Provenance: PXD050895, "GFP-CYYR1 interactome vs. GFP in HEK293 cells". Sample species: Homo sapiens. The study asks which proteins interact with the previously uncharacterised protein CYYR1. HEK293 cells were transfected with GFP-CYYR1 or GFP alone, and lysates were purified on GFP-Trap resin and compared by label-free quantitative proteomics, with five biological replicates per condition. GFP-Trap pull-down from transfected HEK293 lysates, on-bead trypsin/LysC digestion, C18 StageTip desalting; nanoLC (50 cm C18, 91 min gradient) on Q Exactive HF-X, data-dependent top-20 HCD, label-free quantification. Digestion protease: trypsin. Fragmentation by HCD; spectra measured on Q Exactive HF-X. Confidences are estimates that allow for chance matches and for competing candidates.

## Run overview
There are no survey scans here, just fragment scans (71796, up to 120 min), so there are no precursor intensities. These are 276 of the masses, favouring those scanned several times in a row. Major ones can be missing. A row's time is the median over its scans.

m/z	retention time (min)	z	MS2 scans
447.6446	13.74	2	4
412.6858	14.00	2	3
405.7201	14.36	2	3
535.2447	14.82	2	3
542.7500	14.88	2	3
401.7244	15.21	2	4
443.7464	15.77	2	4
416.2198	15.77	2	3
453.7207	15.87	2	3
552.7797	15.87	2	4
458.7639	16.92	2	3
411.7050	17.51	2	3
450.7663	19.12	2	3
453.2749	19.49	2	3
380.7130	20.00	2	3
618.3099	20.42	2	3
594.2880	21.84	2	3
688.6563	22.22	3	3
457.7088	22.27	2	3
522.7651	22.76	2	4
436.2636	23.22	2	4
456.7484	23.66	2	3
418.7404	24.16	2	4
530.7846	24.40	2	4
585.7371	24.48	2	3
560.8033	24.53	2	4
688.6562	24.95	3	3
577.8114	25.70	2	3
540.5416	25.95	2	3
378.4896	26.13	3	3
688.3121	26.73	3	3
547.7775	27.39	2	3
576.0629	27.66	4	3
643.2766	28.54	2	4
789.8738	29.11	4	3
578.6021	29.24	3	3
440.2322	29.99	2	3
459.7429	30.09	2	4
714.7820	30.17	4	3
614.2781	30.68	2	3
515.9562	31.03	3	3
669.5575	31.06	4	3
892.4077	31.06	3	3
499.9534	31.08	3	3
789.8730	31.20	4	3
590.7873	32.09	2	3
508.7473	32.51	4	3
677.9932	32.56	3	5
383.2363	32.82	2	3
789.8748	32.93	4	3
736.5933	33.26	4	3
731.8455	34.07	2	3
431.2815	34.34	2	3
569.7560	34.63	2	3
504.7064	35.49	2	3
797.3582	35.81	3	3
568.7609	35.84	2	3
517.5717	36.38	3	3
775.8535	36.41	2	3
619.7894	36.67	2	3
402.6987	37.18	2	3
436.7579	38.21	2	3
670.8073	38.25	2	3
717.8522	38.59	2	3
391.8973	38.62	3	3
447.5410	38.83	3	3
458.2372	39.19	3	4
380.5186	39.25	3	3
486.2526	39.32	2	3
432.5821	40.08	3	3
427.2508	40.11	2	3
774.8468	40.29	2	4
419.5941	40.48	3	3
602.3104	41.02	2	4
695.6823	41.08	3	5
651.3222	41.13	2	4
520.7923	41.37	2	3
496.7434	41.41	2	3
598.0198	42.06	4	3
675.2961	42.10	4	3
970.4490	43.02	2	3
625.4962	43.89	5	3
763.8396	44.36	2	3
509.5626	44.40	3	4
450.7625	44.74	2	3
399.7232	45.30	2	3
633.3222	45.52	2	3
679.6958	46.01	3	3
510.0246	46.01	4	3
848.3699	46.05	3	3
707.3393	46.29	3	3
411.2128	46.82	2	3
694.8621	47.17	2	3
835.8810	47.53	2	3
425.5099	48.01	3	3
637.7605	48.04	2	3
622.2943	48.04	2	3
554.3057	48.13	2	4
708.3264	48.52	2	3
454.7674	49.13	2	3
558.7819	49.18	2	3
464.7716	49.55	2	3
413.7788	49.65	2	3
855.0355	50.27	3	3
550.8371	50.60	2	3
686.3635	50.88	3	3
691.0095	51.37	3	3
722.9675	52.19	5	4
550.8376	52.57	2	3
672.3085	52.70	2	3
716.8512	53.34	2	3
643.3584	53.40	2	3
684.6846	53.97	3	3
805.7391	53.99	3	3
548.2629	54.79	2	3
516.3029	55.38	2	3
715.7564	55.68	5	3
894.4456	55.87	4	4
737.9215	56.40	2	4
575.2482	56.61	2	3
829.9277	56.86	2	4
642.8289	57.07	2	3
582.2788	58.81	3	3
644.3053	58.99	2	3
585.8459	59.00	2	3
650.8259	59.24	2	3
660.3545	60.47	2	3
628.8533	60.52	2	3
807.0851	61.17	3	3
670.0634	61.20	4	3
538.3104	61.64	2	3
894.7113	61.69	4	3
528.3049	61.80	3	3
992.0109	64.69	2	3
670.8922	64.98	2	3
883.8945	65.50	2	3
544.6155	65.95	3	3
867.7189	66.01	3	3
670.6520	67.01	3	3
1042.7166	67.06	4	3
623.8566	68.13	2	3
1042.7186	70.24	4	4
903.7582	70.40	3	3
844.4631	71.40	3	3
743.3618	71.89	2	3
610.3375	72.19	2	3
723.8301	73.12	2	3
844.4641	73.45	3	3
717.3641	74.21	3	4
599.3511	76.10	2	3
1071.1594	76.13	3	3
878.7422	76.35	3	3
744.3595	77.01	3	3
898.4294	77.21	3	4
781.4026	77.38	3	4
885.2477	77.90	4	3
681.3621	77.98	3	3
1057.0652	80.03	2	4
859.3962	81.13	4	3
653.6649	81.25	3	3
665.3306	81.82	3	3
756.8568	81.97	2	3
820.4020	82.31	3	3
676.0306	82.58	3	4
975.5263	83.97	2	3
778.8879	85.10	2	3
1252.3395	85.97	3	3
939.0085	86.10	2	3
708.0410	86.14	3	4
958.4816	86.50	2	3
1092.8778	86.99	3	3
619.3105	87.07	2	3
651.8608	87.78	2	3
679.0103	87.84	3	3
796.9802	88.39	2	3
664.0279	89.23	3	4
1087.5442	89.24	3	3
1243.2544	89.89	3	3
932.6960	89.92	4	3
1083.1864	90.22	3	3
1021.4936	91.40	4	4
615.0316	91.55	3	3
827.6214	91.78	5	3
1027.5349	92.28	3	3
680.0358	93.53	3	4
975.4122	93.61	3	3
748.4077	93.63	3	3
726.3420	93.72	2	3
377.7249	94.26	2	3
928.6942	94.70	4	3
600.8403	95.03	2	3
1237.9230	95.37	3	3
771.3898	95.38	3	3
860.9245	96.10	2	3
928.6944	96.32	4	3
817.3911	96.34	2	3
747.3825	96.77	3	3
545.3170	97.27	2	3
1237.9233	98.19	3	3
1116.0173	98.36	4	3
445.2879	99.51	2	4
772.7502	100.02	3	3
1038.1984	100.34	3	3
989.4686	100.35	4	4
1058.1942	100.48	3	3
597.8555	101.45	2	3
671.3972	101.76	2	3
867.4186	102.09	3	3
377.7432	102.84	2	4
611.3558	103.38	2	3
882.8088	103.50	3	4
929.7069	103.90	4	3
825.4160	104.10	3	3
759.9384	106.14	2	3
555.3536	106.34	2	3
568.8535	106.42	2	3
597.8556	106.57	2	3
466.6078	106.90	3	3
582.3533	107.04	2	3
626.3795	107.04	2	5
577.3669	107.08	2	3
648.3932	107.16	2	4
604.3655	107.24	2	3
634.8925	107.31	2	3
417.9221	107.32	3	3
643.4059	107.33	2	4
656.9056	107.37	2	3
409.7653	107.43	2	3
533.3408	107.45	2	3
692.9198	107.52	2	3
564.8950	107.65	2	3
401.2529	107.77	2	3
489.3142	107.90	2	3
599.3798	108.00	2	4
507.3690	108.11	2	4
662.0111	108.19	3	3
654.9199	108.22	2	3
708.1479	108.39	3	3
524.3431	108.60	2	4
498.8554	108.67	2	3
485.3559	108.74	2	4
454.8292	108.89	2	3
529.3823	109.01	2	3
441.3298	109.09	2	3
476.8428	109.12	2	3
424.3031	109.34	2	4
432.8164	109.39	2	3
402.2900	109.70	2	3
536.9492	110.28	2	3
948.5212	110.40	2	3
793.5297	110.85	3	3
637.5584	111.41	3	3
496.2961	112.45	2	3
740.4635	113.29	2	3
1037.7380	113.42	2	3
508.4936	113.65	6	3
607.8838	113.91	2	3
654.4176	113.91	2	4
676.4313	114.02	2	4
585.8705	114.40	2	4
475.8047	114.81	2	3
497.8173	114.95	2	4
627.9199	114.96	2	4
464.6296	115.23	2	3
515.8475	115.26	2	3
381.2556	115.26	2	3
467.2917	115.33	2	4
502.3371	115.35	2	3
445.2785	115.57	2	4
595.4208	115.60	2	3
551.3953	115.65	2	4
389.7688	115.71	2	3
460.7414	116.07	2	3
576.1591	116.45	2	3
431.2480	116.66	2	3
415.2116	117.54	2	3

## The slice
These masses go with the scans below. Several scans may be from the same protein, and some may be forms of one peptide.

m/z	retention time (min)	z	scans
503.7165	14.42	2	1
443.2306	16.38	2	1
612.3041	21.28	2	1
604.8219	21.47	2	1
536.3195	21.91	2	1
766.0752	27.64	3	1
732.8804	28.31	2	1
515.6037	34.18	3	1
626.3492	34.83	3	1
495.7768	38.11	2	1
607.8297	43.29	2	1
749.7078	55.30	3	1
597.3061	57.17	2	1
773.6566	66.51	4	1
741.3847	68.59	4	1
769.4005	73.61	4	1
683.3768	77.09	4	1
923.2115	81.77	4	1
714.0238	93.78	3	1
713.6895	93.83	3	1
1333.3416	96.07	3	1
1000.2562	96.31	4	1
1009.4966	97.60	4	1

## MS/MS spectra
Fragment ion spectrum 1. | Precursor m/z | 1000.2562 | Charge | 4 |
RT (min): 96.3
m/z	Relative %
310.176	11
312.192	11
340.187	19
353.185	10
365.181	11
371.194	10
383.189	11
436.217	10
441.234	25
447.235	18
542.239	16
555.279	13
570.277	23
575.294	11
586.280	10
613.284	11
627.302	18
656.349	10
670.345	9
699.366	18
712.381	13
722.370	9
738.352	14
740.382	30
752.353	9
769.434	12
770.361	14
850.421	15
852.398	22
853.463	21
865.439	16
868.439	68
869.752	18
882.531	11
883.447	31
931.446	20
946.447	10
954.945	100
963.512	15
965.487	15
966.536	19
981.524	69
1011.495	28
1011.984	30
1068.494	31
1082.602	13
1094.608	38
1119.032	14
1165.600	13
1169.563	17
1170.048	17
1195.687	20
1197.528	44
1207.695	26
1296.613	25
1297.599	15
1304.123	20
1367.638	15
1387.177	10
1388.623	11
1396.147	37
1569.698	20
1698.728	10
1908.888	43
Fragment ions:
mz,ion
310.176,y_2
312.192,internal IPT
340.187,internal PLE
371.194,internal PTAT
383.189,internal PSPT
441.234,internal PTLE
447.235,y_3
555.279,internal PSPTAT
570.277,internal PTLEE
575.294,y_4
586.280,internal PTATSQ
613.284,internal PLESDA
627.302,internal PTLEEG
738.352,y_5
852.398,y_6
853.463,b_8
869.752,y_23^3
946.447,y_16-NH3^2
954.945,y_16^2
965.487,y_7
966.536,b_9
1011.495,y_17^2
1068.494,y_8
1094.608,b_10
1119.032,y_19^2
1169.563,y_20^2
1197.528,y_9
1207.695,b_11
1296.613,y_10
1304.123,y_23^2
1367.638,y_11
1387.177,y_25-H2O^2
1396.147,y_25^2
1569.698,y_13
1698.728,y_14
1908.888,y_16
Candidates, best first:
* IIPTLEEGLQLPSPTATSQLPLESDAVECLNYQHYK, 0.99
From: Heterogeneous nuclear ribonucleoprotein K (HNRNPK, P61978)

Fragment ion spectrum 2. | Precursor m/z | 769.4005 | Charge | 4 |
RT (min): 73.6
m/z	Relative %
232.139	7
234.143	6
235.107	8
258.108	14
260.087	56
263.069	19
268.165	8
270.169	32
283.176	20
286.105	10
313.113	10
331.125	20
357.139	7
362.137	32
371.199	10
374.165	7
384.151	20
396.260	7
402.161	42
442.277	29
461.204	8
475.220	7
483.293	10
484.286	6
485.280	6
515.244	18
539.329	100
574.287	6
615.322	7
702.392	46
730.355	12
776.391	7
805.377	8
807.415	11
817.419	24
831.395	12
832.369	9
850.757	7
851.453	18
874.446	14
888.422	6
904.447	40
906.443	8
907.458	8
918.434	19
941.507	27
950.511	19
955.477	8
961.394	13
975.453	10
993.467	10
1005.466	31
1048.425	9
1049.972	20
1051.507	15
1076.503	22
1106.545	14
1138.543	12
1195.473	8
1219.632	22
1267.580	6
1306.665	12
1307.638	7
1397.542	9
Fragment ions:
mz,ion
234.143,y_2
268.165,internal PAV
371.199,y_3
396.260,internal KPAV
461.204,internal TDML
484.286,y_4
615.322,y_5
730.355,y_6
805.377,b_7
831.395,y_7
851.453,b_16^2
888.422,b_8-H2O
906.443,b_8
918.434,y_8
941.507,b_18-H2O^2
950.511,b_18^2
975.453,b_9-H2O
993.467,b_9
1005.466,y_9
1076.503,y_10
1106.545,b_10
1219.632,b_11
1306.665,b_12
Candidates, best first:
* (pyro)-QDDRPPLTSLLSKPAVPTVASSTDMLHSK, 0.99
From: Cytoskeleton-associated protein 5 (CKAP5, Q14008)

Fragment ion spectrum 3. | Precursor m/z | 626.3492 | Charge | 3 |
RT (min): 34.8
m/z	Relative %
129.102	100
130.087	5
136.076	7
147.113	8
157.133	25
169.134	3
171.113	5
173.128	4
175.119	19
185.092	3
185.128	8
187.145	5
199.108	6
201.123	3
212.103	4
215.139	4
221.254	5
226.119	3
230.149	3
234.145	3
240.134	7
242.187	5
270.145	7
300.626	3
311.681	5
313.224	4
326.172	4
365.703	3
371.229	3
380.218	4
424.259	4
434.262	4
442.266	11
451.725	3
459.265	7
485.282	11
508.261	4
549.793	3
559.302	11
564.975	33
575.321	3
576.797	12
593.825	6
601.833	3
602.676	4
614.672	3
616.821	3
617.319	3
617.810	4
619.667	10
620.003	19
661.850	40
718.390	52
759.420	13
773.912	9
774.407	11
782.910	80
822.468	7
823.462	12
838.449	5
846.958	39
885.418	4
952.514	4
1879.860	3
Fragment ions:
mz,ion
157.133,a_2
171.113,internal AV
175.119,y_1
185.128,b_2
242.187,internal LK
313.224,b_3
365.703,y_6^2
371.229,internal LKE
424.259,b_4-H2O
442.266,b_4
451.725,y_8^2
459.265,y_4
508.261,y_9^2
564.975,y_15^3
576.797,y_10^2
617.319,y_11-H2O^2
661.850,y_12^2
718.390,y_13^2
773.912,y_14-H2O^2
774.407,y_14-NH3^2
782.910,y_14^2
838.449,y_15-NH3^2
846.958,y_15^2
885.418,y_8-NH3
Candidates, best first:
* ALKEIAVHIGDRDNAVR, 0.99
From: Cytoskeleton-associated protein 5 (CKAP5, Q14008)

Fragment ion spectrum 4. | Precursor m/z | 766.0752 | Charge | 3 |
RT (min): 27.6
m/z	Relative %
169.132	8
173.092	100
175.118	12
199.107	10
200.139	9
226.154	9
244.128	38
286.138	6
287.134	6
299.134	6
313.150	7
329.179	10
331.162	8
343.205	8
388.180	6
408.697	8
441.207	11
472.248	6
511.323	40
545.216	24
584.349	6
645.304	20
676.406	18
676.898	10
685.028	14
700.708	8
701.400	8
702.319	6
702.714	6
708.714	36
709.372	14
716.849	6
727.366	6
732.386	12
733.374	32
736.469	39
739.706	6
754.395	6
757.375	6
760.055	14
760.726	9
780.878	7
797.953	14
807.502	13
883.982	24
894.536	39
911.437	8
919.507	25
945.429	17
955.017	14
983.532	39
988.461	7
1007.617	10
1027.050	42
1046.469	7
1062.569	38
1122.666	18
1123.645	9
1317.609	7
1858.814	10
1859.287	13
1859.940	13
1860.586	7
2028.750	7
Fragment ions:
mz,ion
173.092,b_2
226.154,internal PK
244.128,b_3
287.134,internal AASG
313.150,b_4-H2O
331.162,b_4
388.180,b_5
441.207,b_6-H2O
511.323,y_5
645.304,b_14^2
676.406,y_13^2
702.319,b_9
708.714,y_22^3
736.469,y_7
780.878,b_17^2
797.953,y_15^2
807.502,y_8
883.982,y_17^2
894.536,y_9
919.507,y_18^2
945.429,b_11
955.017,y_19^2
983.532,y_20^2
1007.617,y_10
1027.050,y_21^2
1046.469,b_12
1062.569,y_22^2
1122.666,y_11
Candidates, best first:
* TAASGAAGDKDTKDISAPKPGPLK, 0.99
From: Cytoskeleton-associated protein 5 (CKAP5, Q14008)

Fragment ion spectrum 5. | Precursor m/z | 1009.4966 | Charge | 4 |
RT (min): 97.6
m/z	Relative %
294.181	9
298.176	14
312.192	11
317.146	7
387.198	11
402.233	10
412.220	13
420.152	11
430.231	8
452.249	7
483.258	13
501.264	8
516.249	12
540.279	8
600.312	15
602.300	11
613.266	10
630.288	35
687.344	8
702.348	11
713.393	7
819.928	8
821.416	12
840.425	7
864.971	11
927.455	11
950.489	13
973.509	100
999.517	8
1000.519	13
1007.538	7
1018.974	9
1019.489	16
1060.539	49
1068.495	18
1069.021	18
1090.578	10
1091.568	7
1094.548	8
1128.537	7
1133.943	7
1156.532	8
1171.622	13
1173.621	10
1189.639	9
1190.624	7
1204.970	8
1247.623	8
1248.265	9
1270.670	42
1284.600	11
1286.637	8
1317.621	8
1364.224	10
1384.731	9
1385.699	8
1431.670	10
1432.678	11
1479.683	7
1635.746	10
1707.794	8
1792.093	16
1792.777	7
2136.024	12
Fragment ions:
mz,ion
294.181,internal PLT-H2O
298.176,internal PLS
312.192,internal PLT
317.146,b_4
387.198,y_3
402.233,a_5
412.220,b_5-H2O
420.152,internal TGM(ox)N
430.231,b_5
483.258,b_6-H2O
501.264,b_6
516.249,internal PLTGM(ox)
540.279,b_7-H2O
600.312,y_5
630.288,internal PLTGM(ox)N
687.344,b_8-H2O
702.348,internal PYLNVD
713.393,y_6
950.489,y_17^2
973.509,y_8
1018.974,b_23^2
1019.489,b_12-H2O
1060.539,y_9
1068.495,b_24^2
1094.548,b_13
1173.621,y_10
1270.670,y_11
1384.731,y_12
1431.670,b_31^2
1479.683,b_32-NH3^2
2136.024,b_24
Candidates, best first:
* TTGGLAGFFGAGGAGYSHADLAGVPLTGM(ox)NPLSPYLNVDPR, 0.90

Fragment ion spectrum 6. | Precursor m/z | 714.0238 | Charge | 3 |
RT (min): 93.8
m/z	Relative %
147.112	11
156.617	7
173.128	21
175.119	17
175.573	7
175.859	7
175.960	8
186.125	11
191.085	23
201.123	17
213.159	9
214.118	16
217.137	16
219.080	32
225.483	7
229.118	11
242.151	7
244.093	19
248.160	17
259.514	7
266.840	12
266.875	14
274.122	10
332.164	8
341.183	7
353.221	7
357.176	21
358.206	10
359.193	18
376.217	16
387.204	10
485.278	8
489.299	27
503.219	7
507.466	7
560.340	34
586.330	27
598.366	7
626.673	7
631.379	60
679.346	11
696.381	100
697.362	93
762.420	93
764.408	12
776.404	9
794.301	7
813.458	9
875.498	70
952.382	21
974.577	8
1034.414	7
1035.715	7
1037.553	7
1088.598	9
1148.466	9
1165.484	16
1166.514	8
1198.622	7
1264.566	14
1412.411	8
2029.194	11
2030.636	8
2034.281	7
Fragment ions:
mz,ion
147.112,y_1
186.125,internal VN-CO
191.085,a_2
213.159,internal VI
214.118,internal VN
219.080,b_2
242.151,internal LQ
248.160,y_2
274.122,internal MAA
332.164,b_3
358.206,y_3-H2O
359.193,y_3-NH3
376.217,y_3
387.204,internal IMAA
489.299,y_4
503.219,b_5
560.340,y_5
631.379,y_6
762.420,y_7
875.498,y_8
952.382,b_9
974.577,y_9
1034.414,b_10-NH3
1088.598,y_10
1148.466,b_11-NH3
1165.484,b_11
1264.566,b_12
Candidates, best first:
* SMLGNGNYDVNVIMAALQTK isolated at M+1, 0.99
From: Josephin-1 (JOSD1, Q15040)

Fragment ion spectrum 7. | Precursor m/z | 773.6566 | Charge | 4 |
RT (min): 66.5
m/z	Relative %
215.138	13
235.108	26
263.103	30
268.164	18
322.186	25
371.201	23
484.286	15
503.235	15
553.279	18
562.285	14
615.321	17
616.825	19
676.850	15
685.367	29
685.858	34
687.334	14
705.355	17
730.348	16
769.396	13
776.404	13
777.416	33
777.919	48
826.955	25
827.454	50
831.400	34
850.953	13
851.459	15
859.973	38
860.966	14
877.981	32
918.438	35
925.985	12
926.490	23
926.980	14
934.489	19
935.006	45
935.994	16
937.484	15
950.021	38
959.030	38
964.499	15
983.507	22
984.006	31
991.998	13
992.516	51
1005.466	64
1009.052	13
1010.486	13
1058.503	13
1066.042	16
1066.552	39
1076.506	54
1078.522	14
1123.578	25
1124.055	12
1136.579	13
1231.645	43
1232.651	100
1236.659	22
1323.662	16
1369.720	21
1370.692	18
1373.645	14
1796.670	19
Against scan 2, the neutral mass is about 17.02 Da heavier. The peaks in common include scan 2's y_3, y_4, y_5, y_6, y_7, y_8, y_9 and y_10. Moved by the same mass, divided by the ion's charge: scan 2's b_9 to 1010.486, b_10 to 1123.578, b_11 to 1236.659, b_16^2 to 859.973, b_18^2 to 959.030.
Fragment ions:
mz,ion
268.164,internal PAV
371.201,y_3
484.286,y_4
503.235,y_9^2
553.279,b_10-H2O^2
562.285,b_10^2
615.321,y_5
687.334,y_13^2
730.348,y_6
769.396,p-NH3^4
827.454,y_24^3
831.400,y_7
850.953,b_16-H2O^2
851.459,b_16-NH3^2
859.973,b_16^2
918.438,y_8
950.021,b_18-H2O^2
959.030,b_18^2
1005.466,y_9
1010.486,b_9
1058.503,y_10-H2O
1076.506,y_10
1123.578,b_10
1236.659,b_11
Candidates, best first:
* QDDRPPLTSLLSKPAVPTVASSTDMLHSK, 0.99
From: Cytoskeleton-associated protein 5 (CKAP5, Q14008)

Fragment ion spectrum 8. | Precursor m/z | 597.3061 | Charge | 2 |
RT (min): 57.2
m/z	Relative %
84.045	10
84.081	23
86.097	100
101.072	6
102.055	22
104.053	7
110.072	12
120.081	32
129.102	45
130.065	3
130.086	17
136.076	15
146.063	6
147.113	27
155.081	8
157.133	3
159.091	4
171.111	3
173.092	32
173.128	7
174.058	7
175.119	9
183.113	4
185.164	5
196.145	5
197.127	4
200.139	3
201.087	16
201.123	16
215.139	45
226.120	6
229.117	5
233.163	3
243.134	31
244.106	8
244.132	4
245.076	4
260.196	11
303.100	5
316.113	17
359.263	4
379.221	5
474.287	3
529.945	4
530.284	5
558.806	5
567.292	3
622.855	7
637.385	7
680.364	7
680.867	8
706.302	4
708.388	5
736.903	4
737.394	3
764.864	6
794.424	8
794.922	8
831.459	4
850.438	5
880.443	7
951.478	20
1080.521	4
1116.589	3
Fragment ions:
mz,ion
84.045,immonium E-H2O
84.081,immonium K-NH3
86.097,immonium L/I
102.055,immonium E
129.102,y_1-H2O
130.086,y_1-NH3
136.076,immonium Y
147.113,y_1
215.139,a_2
243.134,b_2
359.263,y_3
474.287,y_4
708.388,y_6
880.443,y_8
951.478,y_9
1080.521,y_10
Candidates, best first:
* LEAGDYADLVK, 0.99
From: Cytoskeleton-associated protein 5 (CKAP5, Q14008)

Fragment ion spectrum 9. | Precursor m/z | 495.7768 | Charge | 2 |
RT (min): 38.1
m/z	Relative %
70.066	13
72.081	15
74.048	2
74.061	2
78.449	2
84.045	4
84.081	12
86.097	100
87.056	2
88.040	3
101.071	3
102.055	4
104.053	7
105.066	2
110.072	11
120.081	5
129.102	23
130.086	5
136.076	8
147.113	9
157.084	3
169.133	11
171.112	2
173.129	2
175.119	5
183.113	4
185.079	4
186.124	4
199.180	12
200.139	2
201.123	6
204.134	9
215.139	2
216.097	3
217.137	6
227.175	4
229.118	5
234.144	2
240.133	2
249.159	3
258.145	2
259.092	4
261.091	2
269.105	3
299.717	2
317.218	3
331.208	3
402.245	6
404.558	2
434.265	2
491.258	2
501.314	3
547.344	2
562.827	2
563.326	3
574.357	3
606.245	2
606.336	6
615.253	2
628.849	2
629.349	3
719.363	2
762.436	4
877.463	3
Fragment ions:
mz,ion
84.045,immonium Q-NH3
84.081,immonium K-NH3
86.097,immonium L/I
88.040,immonium D
101.071,immonium Q
129.102,y_1-H2O
130.086,y_1-NH3
147.113,y_1
201.123,a_2
229.118,b_2
234.144,y_2
434.265,y_4
547.344,y_5
762.436,y_7
877.463,y_8
Candidates, best first:
* LDSQISLSK, 0.99
From: LysM and putative peptidoglycan-binding domain-containing protein 1 (LYSMD1, Q96S90)

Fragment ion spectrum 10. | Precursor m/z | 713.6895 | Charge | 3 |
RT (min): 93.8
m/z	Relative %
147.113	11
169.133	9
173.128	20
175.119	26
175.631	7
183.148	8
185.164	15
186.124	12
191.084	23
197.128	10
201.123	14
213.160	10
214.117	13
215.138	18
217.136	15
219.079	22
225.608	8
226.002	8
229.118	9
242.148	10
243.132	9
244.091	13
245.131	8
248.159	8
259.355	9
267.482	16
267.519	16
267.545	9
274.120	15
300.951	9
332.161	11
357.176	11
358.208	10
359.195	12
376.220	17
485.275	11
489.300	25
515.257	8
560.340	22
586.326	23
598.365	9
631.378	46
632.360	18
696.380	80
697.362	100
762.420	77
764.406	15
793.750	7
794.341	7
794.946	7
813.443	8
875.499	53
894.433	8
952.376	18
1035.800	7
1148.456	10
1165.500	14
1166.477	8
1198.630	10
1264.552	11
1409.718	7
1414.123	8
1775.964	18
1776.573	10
Fragment ions:
mz,ion
147.113,y_1
191.084,a_2
219.079,b_2
248.159,y_2
274.120,internal MAA
332.161,b_3
358.208,y_3-H2O
359.195,y_3-NH3
376.220,y_3
489.300,y_4
560.340,y_5
631.378,y_6
762.420,y_7
875.499,y_8
952.376,b_9
1148.456,b_11-NH3
1165.500,b_11
1264.552,b_12
Candidates, best first:
* SMLGNGNYDVNVIMAALQTK, 0.99
From: Josephin-1 (JOSD1, Q15040)

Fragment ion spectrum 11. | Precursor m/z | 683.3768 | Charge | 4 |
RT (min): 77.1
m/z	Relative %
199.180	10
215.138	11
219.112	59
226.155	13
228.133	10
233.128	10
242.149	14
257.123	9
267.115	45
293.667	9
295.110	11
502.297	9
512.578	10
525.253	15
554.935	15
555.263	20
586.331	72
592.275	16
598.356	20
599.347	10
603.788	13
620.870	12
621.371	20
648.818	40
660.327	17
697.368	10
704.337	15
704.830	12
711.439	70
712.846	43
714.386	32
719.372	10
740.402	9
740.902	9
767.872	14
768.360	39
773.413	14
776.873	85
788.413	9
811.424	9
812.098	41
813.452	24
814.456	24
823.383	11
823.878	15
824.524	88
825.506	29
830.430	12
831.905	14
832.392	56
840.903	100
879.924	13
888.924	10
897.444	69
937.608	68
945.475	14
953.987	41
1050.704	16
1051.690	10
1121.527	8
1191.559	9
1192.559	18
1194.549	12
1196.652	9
Fragment ions:
mz,ion
226.155,b_5-H2O^2
242.149,internal LQ
257.123,internal QQ
592.275,y_9^2
598.356,b_6
648.818,y_10^2
704.337,y_11-NH3^2
711.439,b_7
712.846,y_11^2
767.872,y_12-H2O^2
768.360,y_12-NH3^2
776.873,y_12^2
811.424,y_20^3
824.524,b_8
831.905,y_13-H2O^2
832.392,y_13-NH3^2
840.903,y_13^2
888.924,y_14-NH3^2
897.444,y_14^2
937.608,b_9
945.475,y_15-NH3^2
953.987,y_15^2
Candidates, best first:
* KGLLGELILLQQQIQEHEEEARR, 0.90
From: Isoform 2 of Dynamin-like GTPase OPA1, mitochondrial (OPA1, O60313-2) (or a close relative)

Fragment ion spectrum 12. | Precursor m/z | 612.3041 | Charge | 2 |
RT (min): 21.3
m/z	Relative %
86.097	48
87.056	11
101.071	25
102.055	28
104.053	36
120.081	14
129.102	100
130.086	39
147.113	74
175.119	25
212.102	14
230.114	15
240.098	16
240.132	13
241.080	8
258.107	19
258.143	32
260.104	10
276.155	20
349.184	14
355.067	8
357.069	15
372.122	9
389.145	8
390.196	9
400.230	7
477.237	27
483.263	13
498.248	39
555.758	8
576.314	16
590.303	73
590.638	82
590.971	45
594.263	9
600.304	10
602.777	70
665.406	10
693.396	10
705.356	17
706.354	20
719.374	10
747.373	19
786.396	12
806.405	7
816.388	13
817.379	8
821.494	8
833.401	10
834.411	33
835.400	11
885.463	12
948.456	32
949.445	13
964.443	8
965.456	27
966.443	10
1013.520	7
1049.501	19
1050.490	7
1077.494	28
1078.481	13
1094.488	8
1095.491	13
Fragment ions:
mz,ion
86.097,immonium L/I
87.056,immonium N
102.055,immonium E
120.081,immonium F
129.102,y_1-H2O
130.086,y_1-NH3
147.113,y_1
258.143,y_2-H2O
276.155,y_2
390.196,y_3
477.237,y_4
498.248,y_8^2
555.758,y_9^2
600.304,b_5
747.373,b_6
816.388,b_7-H2O
817.379,b_7-NH3
834.411,b_7
948.456,b_8
1049.501,a_9
1077.494,b_9
Candidates, best first:
* IDRTNFSNEK, 0.99
From: Acylphosphatase-2 (ACYP2, P14621)
Looks chimeric with: QEMQEVQSSR [z=2] - y_1 175.119, b_2 258.107, y_3 349.184, b_3 389.145, y_5 576.314, y_6 705.356

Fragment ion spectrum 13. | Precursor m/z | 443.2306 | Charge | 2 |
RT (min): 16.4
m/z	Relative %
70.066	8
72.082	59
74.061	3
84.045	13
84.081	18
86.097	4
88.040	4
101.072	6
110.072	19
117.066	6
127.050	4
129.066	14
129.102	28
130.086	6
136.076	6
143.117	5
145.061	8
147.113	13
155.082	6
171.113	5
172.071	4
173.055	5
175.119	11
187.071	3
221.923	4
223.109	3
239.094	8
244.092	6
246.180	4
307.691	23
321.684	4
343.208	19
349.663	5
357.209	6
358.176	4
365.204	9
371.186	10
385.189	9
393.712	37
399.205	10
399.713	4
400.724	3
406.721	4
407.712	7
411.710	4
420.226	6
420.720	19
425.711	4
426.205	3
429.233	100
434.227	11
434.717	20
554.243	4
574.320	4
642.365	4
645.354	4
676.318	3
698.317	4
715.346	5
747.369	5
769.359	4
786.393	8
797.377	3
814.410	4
Fragment ions:
mz,ion
70.066,immonium P
175.119,y_1
343.208,y_3
407.712,y_10^2
434.227,p-H2O^2
434.717,p-NH3^2
814.410,y_10
Candidates, best first:
* AAGAGAGSAPR, 0.55
From: Cholinephosphotransferase 1 (CHPT1, Q8WUD6), if the peptide is right

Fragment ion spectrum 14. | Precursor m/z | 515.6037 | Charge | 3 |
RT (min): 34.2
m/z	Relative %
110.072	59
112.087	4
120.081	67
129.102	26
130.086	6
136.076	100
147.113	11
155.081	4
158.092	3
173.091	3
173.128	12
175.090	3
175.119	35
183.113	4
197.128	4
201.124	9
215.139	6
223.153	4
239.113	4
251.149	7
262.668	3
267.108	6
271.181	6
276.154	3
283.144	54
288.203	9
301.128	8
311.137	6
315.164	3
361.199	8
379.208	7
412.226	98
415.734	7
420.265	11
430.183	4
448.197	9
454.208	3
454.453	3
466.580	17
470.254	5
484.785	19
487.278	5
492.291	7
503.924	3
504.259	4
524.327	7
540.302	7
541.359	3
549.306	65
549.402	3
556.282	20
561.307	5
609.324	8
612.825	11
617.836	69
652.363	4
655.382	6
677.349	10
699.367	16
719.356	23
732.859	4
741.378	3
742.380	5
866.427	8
Fragment ions:
mz,ion
110.072,immonium H
112.087,immonium R-NH3
120.081,immonium F
136.076,immonium Y
158.092,y_1-NH3
175.119,y_1
239.113,internal HE-CO
262.668,y_4-NH3^2
267.108,internal HE
271.181,y_4^2
283.144,a_2
301.128,internal YH
311.137,b_2
412.226,y_10^3
420.265,y_7^2
430.183,b_3-H2O
448.197,b_3
466.580,y_11^3
484.785,y_8^2
524.327,y_4-NH3
540.302,y_9-H2O^2
541.359,y_4
549.306,y_9^2
609.324,y_10-NH3^2
617.836,y_10^2
699.367,y_11^2
Candidates, best first:
* FYHEELNAPIRR, 0.99
From: Splicing factor C9orf78 (C9orf78, Q9NZ63)

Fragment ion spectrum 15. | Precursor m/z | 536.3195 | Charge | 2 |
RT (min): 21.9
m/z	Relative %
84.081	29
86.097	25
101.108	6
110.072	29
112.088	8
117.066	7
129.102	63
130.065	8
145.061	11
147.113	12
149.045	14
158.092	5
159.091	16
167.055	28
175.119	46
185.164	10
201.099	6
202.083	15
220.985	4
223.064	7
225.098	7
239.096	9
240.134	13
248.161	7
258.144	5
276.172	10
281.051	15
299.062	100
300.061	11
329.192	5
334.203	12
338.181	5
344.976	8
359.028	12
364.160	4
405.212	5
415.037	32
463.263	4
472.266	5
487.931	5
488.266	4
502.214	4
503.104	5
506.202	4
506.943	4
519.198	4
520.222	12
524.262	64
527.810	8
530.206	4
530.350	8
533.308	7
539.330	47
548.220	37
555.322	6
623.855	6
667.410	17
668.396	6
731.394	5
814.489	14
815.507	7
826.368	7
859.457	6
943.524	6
Fragment ions:
mz,ion
84.081,immonium K-NH3
86.097,immonium L/I
101.108,a_1
112.088,immonium R-NH3
158.092,y_1-NH3
175.119,y_1
240.134,b_2-H2O
258.144,b_2
329.192,y_3
405.212,b_3
463.263,y_8-H2O^2
472.266,y_8^2
527.810,p-NH3^2
533.308,b_4
539.330,y_5
814.489,y_7
943.524,y_8
Candidates, best first:
* KEFKPLPGR, 0.99
From: Cytoskeleton-associated protein 5 (CKAP5, Q14008)

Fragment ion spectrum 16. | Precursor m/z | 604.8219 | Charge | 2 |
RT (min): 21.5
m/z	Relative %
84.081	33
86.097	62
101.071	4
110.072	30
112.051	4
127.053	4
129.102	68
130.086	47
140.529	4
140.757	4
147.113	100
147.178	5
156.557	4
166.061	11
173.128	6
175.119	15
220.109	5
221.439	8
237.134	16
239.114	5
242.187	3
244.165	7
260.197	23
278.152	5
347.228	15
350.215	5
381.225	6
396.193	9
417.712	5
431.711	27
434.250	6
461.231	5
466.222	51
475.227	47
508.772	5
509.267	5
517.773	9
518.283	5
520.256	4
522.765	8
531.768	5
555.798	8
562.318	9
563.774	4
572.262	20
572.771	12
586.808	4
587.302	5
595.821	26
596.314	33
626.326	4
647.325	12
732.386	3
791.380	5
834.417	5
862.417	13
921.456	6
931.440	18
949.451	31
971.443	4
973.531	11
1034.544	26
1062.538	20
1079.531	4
Fragment ions:
mz,ion
84.081,immonium K-NH3
86.097,immonium L/I
101.071,immonium Q
110.072,immonium H
129.102,y_1-H2O
130.086,y_1-NH3
147.113,y_1
242.187,y_2-H2O
260.197,y_2
347.228,y_3
381.225,b_3
396.193,b_7^2
431.711,b_8^2
466.222,b_9-H2O^2
475.227,b_9^2
518.283,b_4
522.765,b_10-H2O^2
531.768,b_10^2
562.318,y_6
595.821,p-H2O^2
596.314,p-NH3^2
647.325,b_5
791.380,b_7
834.417,a_8
862.417,b_8
921.456,a_9
931.440,b_9-H2O
949.451,b_9
1034.544,a_10
1062.538,b_10
Candidates, best first:
* (pyro)-QIRHESGASIK, 0.99
From: Heterogeneous nuclear ribonucleoprotein K (HNRNPK, P61978)

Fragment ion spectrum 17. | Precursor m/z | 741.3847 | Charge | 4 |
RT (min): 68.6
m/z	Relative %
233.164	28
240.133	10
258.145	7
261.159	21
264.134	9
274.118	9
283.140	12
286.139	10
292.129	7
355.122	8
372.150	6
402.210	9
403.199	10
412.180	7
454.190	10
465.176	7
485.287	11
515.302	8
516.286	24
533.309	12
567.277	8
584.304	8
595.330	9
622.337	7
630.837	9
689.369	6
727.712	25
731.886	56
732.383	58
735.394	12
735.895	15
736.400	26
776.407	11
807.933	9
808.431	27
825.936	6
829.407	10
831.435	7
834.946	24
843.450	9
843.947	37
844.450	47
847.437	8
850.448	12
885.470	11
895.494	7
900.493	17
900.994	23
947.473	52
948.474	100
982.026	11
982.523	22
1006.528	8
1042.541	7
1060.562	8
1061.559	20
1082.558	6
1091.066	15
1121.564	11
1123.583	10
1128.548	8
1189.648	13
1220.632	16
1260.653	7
Fragment ions:
mz,ion
355.122,b_4-NH3
372.150,b_4
454.190,b_5-NH3
567.277,b_6-NH3
584.304,b_6
630.837,y_11^2
727.712,y_20^3
735.895,y_13^2
736.400,y_13^2 13C
825.936,y_15-H2O^2
831.435,y_23^3
834.946,y_15^2
885.470,y_16^2
895.494,y_8
1042.541,y_19^2
1082.558,y_20-NH3^2
1091.066,y_20^2
1123.583,y_10
1260.653,y_11
Candidates, best first:
* ANGEVLPTPGQETPTPIHDLSASDFLKK, 0.90
From: LysM and putative peptidoglycan-binding domain-containing protein 1 (LYSMD1, Q96S90)

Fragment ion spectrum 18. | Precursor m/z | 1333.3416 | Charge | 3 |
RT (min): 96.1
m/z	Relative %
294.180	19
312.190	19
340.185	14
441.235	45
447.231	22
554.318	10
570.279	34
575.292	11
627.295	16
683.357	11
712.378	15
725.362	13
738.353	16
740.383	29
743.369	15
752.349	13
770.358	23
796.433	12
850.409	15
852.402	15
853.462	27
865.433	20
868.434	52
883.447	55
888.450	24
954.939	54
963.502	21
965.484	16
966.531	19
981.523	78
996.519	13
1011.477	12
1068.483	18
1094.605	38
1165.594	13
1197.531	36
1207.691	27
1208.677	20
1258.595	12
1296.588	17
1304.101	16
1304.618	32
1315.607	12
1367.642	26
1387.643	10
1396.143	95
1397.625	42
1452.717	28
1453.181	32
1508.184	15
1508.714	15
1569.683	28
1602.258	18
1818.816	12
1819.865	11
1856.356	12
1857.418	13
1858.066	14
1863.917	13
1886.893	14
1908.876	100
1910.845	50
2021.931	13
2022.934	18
Same neutral mass as scan 1, in a different charge state and at about the same time. Shared peaks include scan 1's y_10, y_11, y_13, y_16, y_16^2, y_17^2, y_23^2 and y_25^2.
Fragment ions:
mz,ion
294.180,internal IPT-H2O
312.190,internal IPT
340.185,internal PLE
441.235,internal PTLE
447.231,y_3
575.292,y_4
627.295,internal PTLEEG
738.353,y_5
796.433,b_7
852.402,y_6
853.462,b_8
954.939,y_16^2
965.484,y_7
966.531,b_9
1011.477,y_17^2
1068.483,y_8
1094.605,b_10
1197.531,y_9
1207.691,b_11
1296.588,y_10
1304.101,y_23^2
1367.642,y_11
1387.643,y_25-NH3^2
1396.143,y_25^2
1452.717,y_26^2
1569.683,y_13
1908.876,y_16
2021.931,y_17
2022.934,y_17 13C
Candidates, best first:
* IIPTLEEGLQLPSPTATSQLPLESDAVECLNYQHYK, 0.90
From: Heterogeneous nuclear ribonucleoprotein K (HNRNPK, P61978)

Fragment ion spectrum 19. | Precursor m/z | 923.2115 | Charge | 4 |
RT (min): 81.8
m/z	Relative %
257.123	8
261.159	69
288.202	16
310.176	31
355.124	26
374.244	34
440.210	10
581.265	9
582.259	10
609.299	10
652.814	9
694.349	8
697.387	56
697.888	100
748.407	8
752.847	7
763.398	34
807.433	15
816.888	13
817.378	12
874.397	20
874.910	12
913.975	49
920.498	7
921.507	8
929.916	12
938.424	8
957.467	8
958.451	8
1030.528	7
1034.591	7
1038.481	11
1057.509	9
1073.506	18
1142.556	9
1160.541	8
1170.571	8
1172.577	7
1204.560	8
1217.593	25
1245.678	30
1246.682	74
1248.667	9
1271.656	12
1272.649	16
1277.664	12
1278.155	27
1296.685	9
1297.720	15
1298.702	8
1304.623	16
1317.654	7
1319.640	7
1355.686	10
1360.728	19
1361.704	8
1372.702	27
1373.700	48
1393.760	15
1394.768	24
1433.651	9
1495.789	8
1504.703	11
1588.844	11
Fragment ions:
mz,ion
261.159,b_2
310.176,y_2
374.244,b_3
609.299,y_11^2
652.814,y_12^2
752.847,y_14^2
763.398,y_7
816.888,y_16^2
874.397,y_17^2
929.916,y_18-NH3^2
938.424,y_18^2
957.467,y_9
1038.481,y_20^2
1217.593,y_11
1304.623,y_12
1317.654,b_13
1433.651,y_13
1504.703,y_14
Candidates, best first:
* FLLVGDSDVGKGEILASLQDGAAESPYGHPAGIDYK, 0.90
From: Ras-related protein Rab-40B (RAB40B, Q12829)

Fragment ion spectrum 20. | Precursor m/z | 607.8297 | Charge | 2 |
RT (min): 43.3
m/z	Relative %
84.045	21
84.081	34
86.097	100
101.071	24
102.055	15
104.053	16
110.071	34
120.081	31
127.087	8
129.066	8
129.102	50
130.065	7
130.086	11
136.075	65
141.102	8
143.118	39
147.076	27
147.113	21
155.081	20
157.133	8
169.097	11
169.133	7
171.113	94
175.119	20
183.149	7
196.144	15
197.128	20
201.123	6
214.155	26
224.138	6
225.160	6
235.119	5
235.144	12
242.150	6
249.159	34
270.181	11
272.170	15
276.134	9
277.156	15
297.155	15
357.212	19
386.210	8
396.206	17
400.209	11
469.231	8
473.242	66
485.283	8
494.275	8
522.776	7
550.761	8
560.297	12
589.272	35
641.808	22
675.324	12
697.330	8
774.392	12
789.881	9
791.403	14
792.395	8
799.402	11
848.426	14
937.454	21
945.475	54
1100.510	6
Fragment ions:
mz,ion
84.045,immonium E-H2O
86.097,immonium L/I
101.071,immonium Q
102.055,immonium E
110.071,immonium H
127.087,internal PG-CO
129.066,y_1-H2O
141.102,internal PA-CO
143.118,a_2
147.076,y_1
155.081,internal PG
169.097,internal PA
169.133,internal VP-CO
171.113,b_2
197.128,internal VP
235.119,internal HP
242.150,y_2-H2O
270.181,b_3
357.212,y_3
396.206,y_7^2
473.242,y_9^2
494.275,y_4
522.776,y_10^2
589.272,internal PGPAEH
791.403,y_7
848.426,y_8
945.475,y_9
Candidates, best first:
* AVVPGPAEHPLQ, 0.99
From: Eukaryotic translation initiation factor 4E type 2 (EIF4E2, O60573)

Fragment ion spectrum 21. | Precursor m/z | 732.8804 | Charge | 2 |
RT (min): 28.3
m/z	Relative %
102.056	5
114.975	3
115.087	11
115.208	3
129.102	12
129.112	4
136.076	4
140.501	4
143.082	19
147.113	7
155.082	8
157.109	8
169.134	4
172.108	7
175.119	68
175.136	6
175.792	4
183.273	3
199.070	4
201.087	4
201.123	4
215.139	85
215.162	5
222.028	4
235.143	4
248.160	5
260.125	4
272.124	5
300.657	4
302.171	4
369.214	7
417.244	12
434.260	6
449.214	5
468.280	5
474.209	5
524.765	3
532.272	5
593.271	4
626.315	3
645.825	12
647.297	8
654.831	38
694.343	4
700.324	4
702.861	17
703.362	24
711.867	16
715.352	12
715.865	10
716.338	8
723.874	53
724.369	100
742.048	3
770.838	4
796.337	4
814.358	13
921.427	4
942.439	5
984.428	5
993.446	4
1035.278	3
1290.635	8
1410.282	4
Fragment ions:
mz,ion
102.056,immonium E
129.112,a_1
136.076,immonium Y
157.109,y_1-H2O
175.119,y_1
417.244,y_3
449.214,b_3
524.765,b_8^2
532.272,y_4
645.825,b_10^2
654.831,y_10^2
723.874,p-H2O^2
724.369,p-NH3^2
1290.635,b_10
Candidates, best first:
* RYESQLRDLER, 0.95
From: Prefoldin subunit 6 (PFDN6, O15212)

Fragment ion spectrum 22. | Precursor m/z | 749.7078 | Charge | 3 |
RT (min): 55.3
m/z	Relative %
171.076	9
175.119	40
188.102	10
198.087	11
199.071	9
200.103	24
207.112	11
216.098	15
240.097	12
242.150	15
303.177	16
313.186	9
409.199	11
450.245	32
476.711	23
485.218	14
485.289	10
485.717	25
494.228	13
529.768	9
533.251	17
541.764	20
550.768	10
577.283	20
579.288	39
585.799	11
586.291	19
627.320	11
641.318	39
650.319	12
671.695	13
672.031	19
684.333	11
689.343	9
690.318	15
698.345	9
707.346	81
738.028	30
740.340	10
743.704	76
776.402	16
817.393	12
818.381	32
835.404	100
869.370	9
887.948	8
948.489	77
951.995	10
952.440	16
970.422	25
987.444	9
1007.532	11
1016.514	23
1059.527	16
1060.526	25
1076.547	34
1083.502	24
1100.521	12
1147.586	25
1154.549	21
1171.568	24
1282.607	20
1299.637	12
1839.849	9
Fragment ions:
mz,ion
175.119,y_1
188.102,a_2
198.087,b_2-H2O
199.071,b_2-NH3
200.103,internal AQ
216.098,b_2
242.150,internal QL
303.177,y_2
313.186,internal LAQ
409.199,y_6-H2O^2
450.245,y_3
485.218,b_8-H2O^2
485.717,b_8-NH3^2
494.228,b_8^2
529.768,y_8-H2O^2
541.764,b_9-H2O^2
550.768,b_9^2
577.283,b_10-H2O^2
579.288,y_4
586.291,b_10^2
641.318,b_11-H2O^2
650.319,b_11^2
689.343,y_5-H2O
690.318,y_5-NH3
698.345,b_12-NH3^2
707.346,y_5
743.704,p-H2O^3
817.393,y_6-H2O
818.381,y_6-NH3
835.404,y_6
869.370,b_7-NH3
948.489,y_7
951.995,y_15^2
970.422,b_8-NH3
987.444,b_8
1016.514,y_16^2
1059.527,y_8-NH3
1076.547,y_8
1083.502,b_9-NH3
1100.521,b_9
1147.586,y_9
1154.549,b_10-NH3
1171.568,b_10
1282.607,b_11-NH3
1299.637,b_11
Candidates, best first:
* QSEQQRETLAQLQQEFQR, 0.99
From: Prefoldin subunit 6 (PFDN6, O15212)

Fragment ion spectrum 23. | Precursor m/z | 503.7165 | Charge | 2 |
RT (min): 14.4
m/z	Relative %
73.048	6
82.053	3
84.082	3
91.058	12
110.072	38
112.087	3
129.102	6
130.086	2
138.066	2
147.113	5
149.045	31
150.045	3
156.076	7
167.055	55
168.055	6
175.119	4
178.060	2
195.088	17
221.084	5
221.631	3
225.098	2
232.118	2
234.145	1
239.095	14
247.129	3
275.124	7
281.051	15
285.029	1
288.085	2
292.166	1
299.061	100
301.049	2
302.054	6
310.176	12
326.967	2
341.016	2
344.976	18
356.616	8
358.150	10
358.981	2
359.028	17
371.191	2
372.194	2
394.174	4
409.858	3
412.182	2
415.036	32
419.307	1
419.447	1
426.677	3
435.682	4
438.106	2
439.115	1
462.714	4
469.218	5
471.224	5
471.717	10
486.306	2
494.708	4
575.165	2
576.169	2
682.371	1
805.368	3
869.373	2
Fragment ions:
mz,ion
84.082,immonium K-NH3
110.072,immonium H
129.102,y_1-H2O
130.086,y_1-NH3
147.113,y_1
225.098,b_2
234.145,y_2
426.677,y_8-NH3^2
471.717,p-CH4SO^2
494.708,p-H2O^2
805.368,y_8-CH4SO
869.373,y_8
Candidates, best first:
* HSM(ox)DQTGSK, 0.90
From: Cytoskeleton-associated protein 5 (CKAP5, Q14008)

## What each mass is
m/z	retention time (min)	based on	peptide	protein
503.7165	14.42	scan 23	HSM(ox)DQTGSK	CKAP5
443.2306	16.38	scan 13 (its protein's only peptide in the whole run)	AAGAGAGSAPR (uncertain)	CHPT1, if the peptide is right (rests on one peptide)
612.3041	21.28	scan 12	IDRTNFSNEK	ACYP2
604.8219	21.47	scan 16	(pyro)-QIRHESGASIK	HNRNPK
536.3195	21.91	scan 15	KEFKPLPGR	CKAP5
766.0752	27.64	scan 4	TAASGAAGDKDTKDISAPKPGPLK	CKAP5
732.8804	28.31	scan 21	RYESQLRDLER	PFDN6
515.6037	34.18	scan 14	FYHEELNAPIRR	C9orf78
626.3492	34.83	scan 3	ALKEIAVHIGDRDNAVR	CKAP5
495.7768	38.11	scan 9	LDSQISLSK	LYSMD1
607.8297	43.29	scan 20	AVVPGPAEHPLQ	EIF4E2
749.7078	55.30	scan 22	QSEQQRETLAQLQQEFQR	PFDN6
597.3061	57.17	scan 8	LEAGDYADLVK	CKAP5
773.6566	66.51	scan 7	QDDRPPLTSLLSKPAVPTVASSTDMLHSK	CKAP5
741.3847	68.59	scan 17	ANGEVLPTPGQETPTPIHDLSASDFLKK	LYSMD1
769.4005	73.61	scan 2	(pyro)-QDDRPPLTSLLSKPAVPTVASSTDMLHSK	CKAP5
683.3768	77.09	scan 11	KGLLGELILLQQQIQEHEEEARR	OPA1 (or a close relative)
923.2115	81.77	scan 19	FLLVGDSDVGKGEILASLQDGAAESPYGHPAGIDYK	RAB40B
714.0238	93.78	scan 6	SMLGNGNYDVNVIMAALQTK isolated at M+1	JOSD1
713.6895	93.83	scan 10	SMLGNGNYDVNVIMAALQTK	JOSD1
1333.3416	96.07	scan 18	IIPTLEEGLQLPSPTATSQLPLESDAVECLNYQHYK	HNRNPK
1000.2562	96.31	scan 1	IIPTLEEGLQLPSPTATSQLPLESDAVECLNYQHYK	HNRNPK
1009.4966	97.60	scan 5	TTGGLAGFFGAGGAGYSHADLAGVPLTGM(ox)NPLSPYLNVDPR	-

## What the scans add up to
- Scans 1, 16 and 18: 2 peptides of Heterogeneous nuclear ribonucleoprotein K (HNRNPK, P61978). These scans cover residues 104-139 and 412-422 of its 463 residues.
- Scans 2, 3, 4, 7, 8, 15 and 23: 6 peptides of Cytoskeleton-associated protein 5 (CKAP5, Q14008). These scans cover residues 312-322, 512-544, 1367-1383, 1800-1808 and 1953-1981 of its 2032 residues.
- Scans 9 and 17: 2 peptides of LysM and putative peptidoglycan-binding domain-containing protein 1 (LYSMD1, Q96S90). These scans cover residues 133-169 of its 227 residues.
- Scans 21 and 22: 2 peptides of Prefoldin subunit 6 (PFDN6, O15212). These scans cover residues 89-117 of its 129 residues.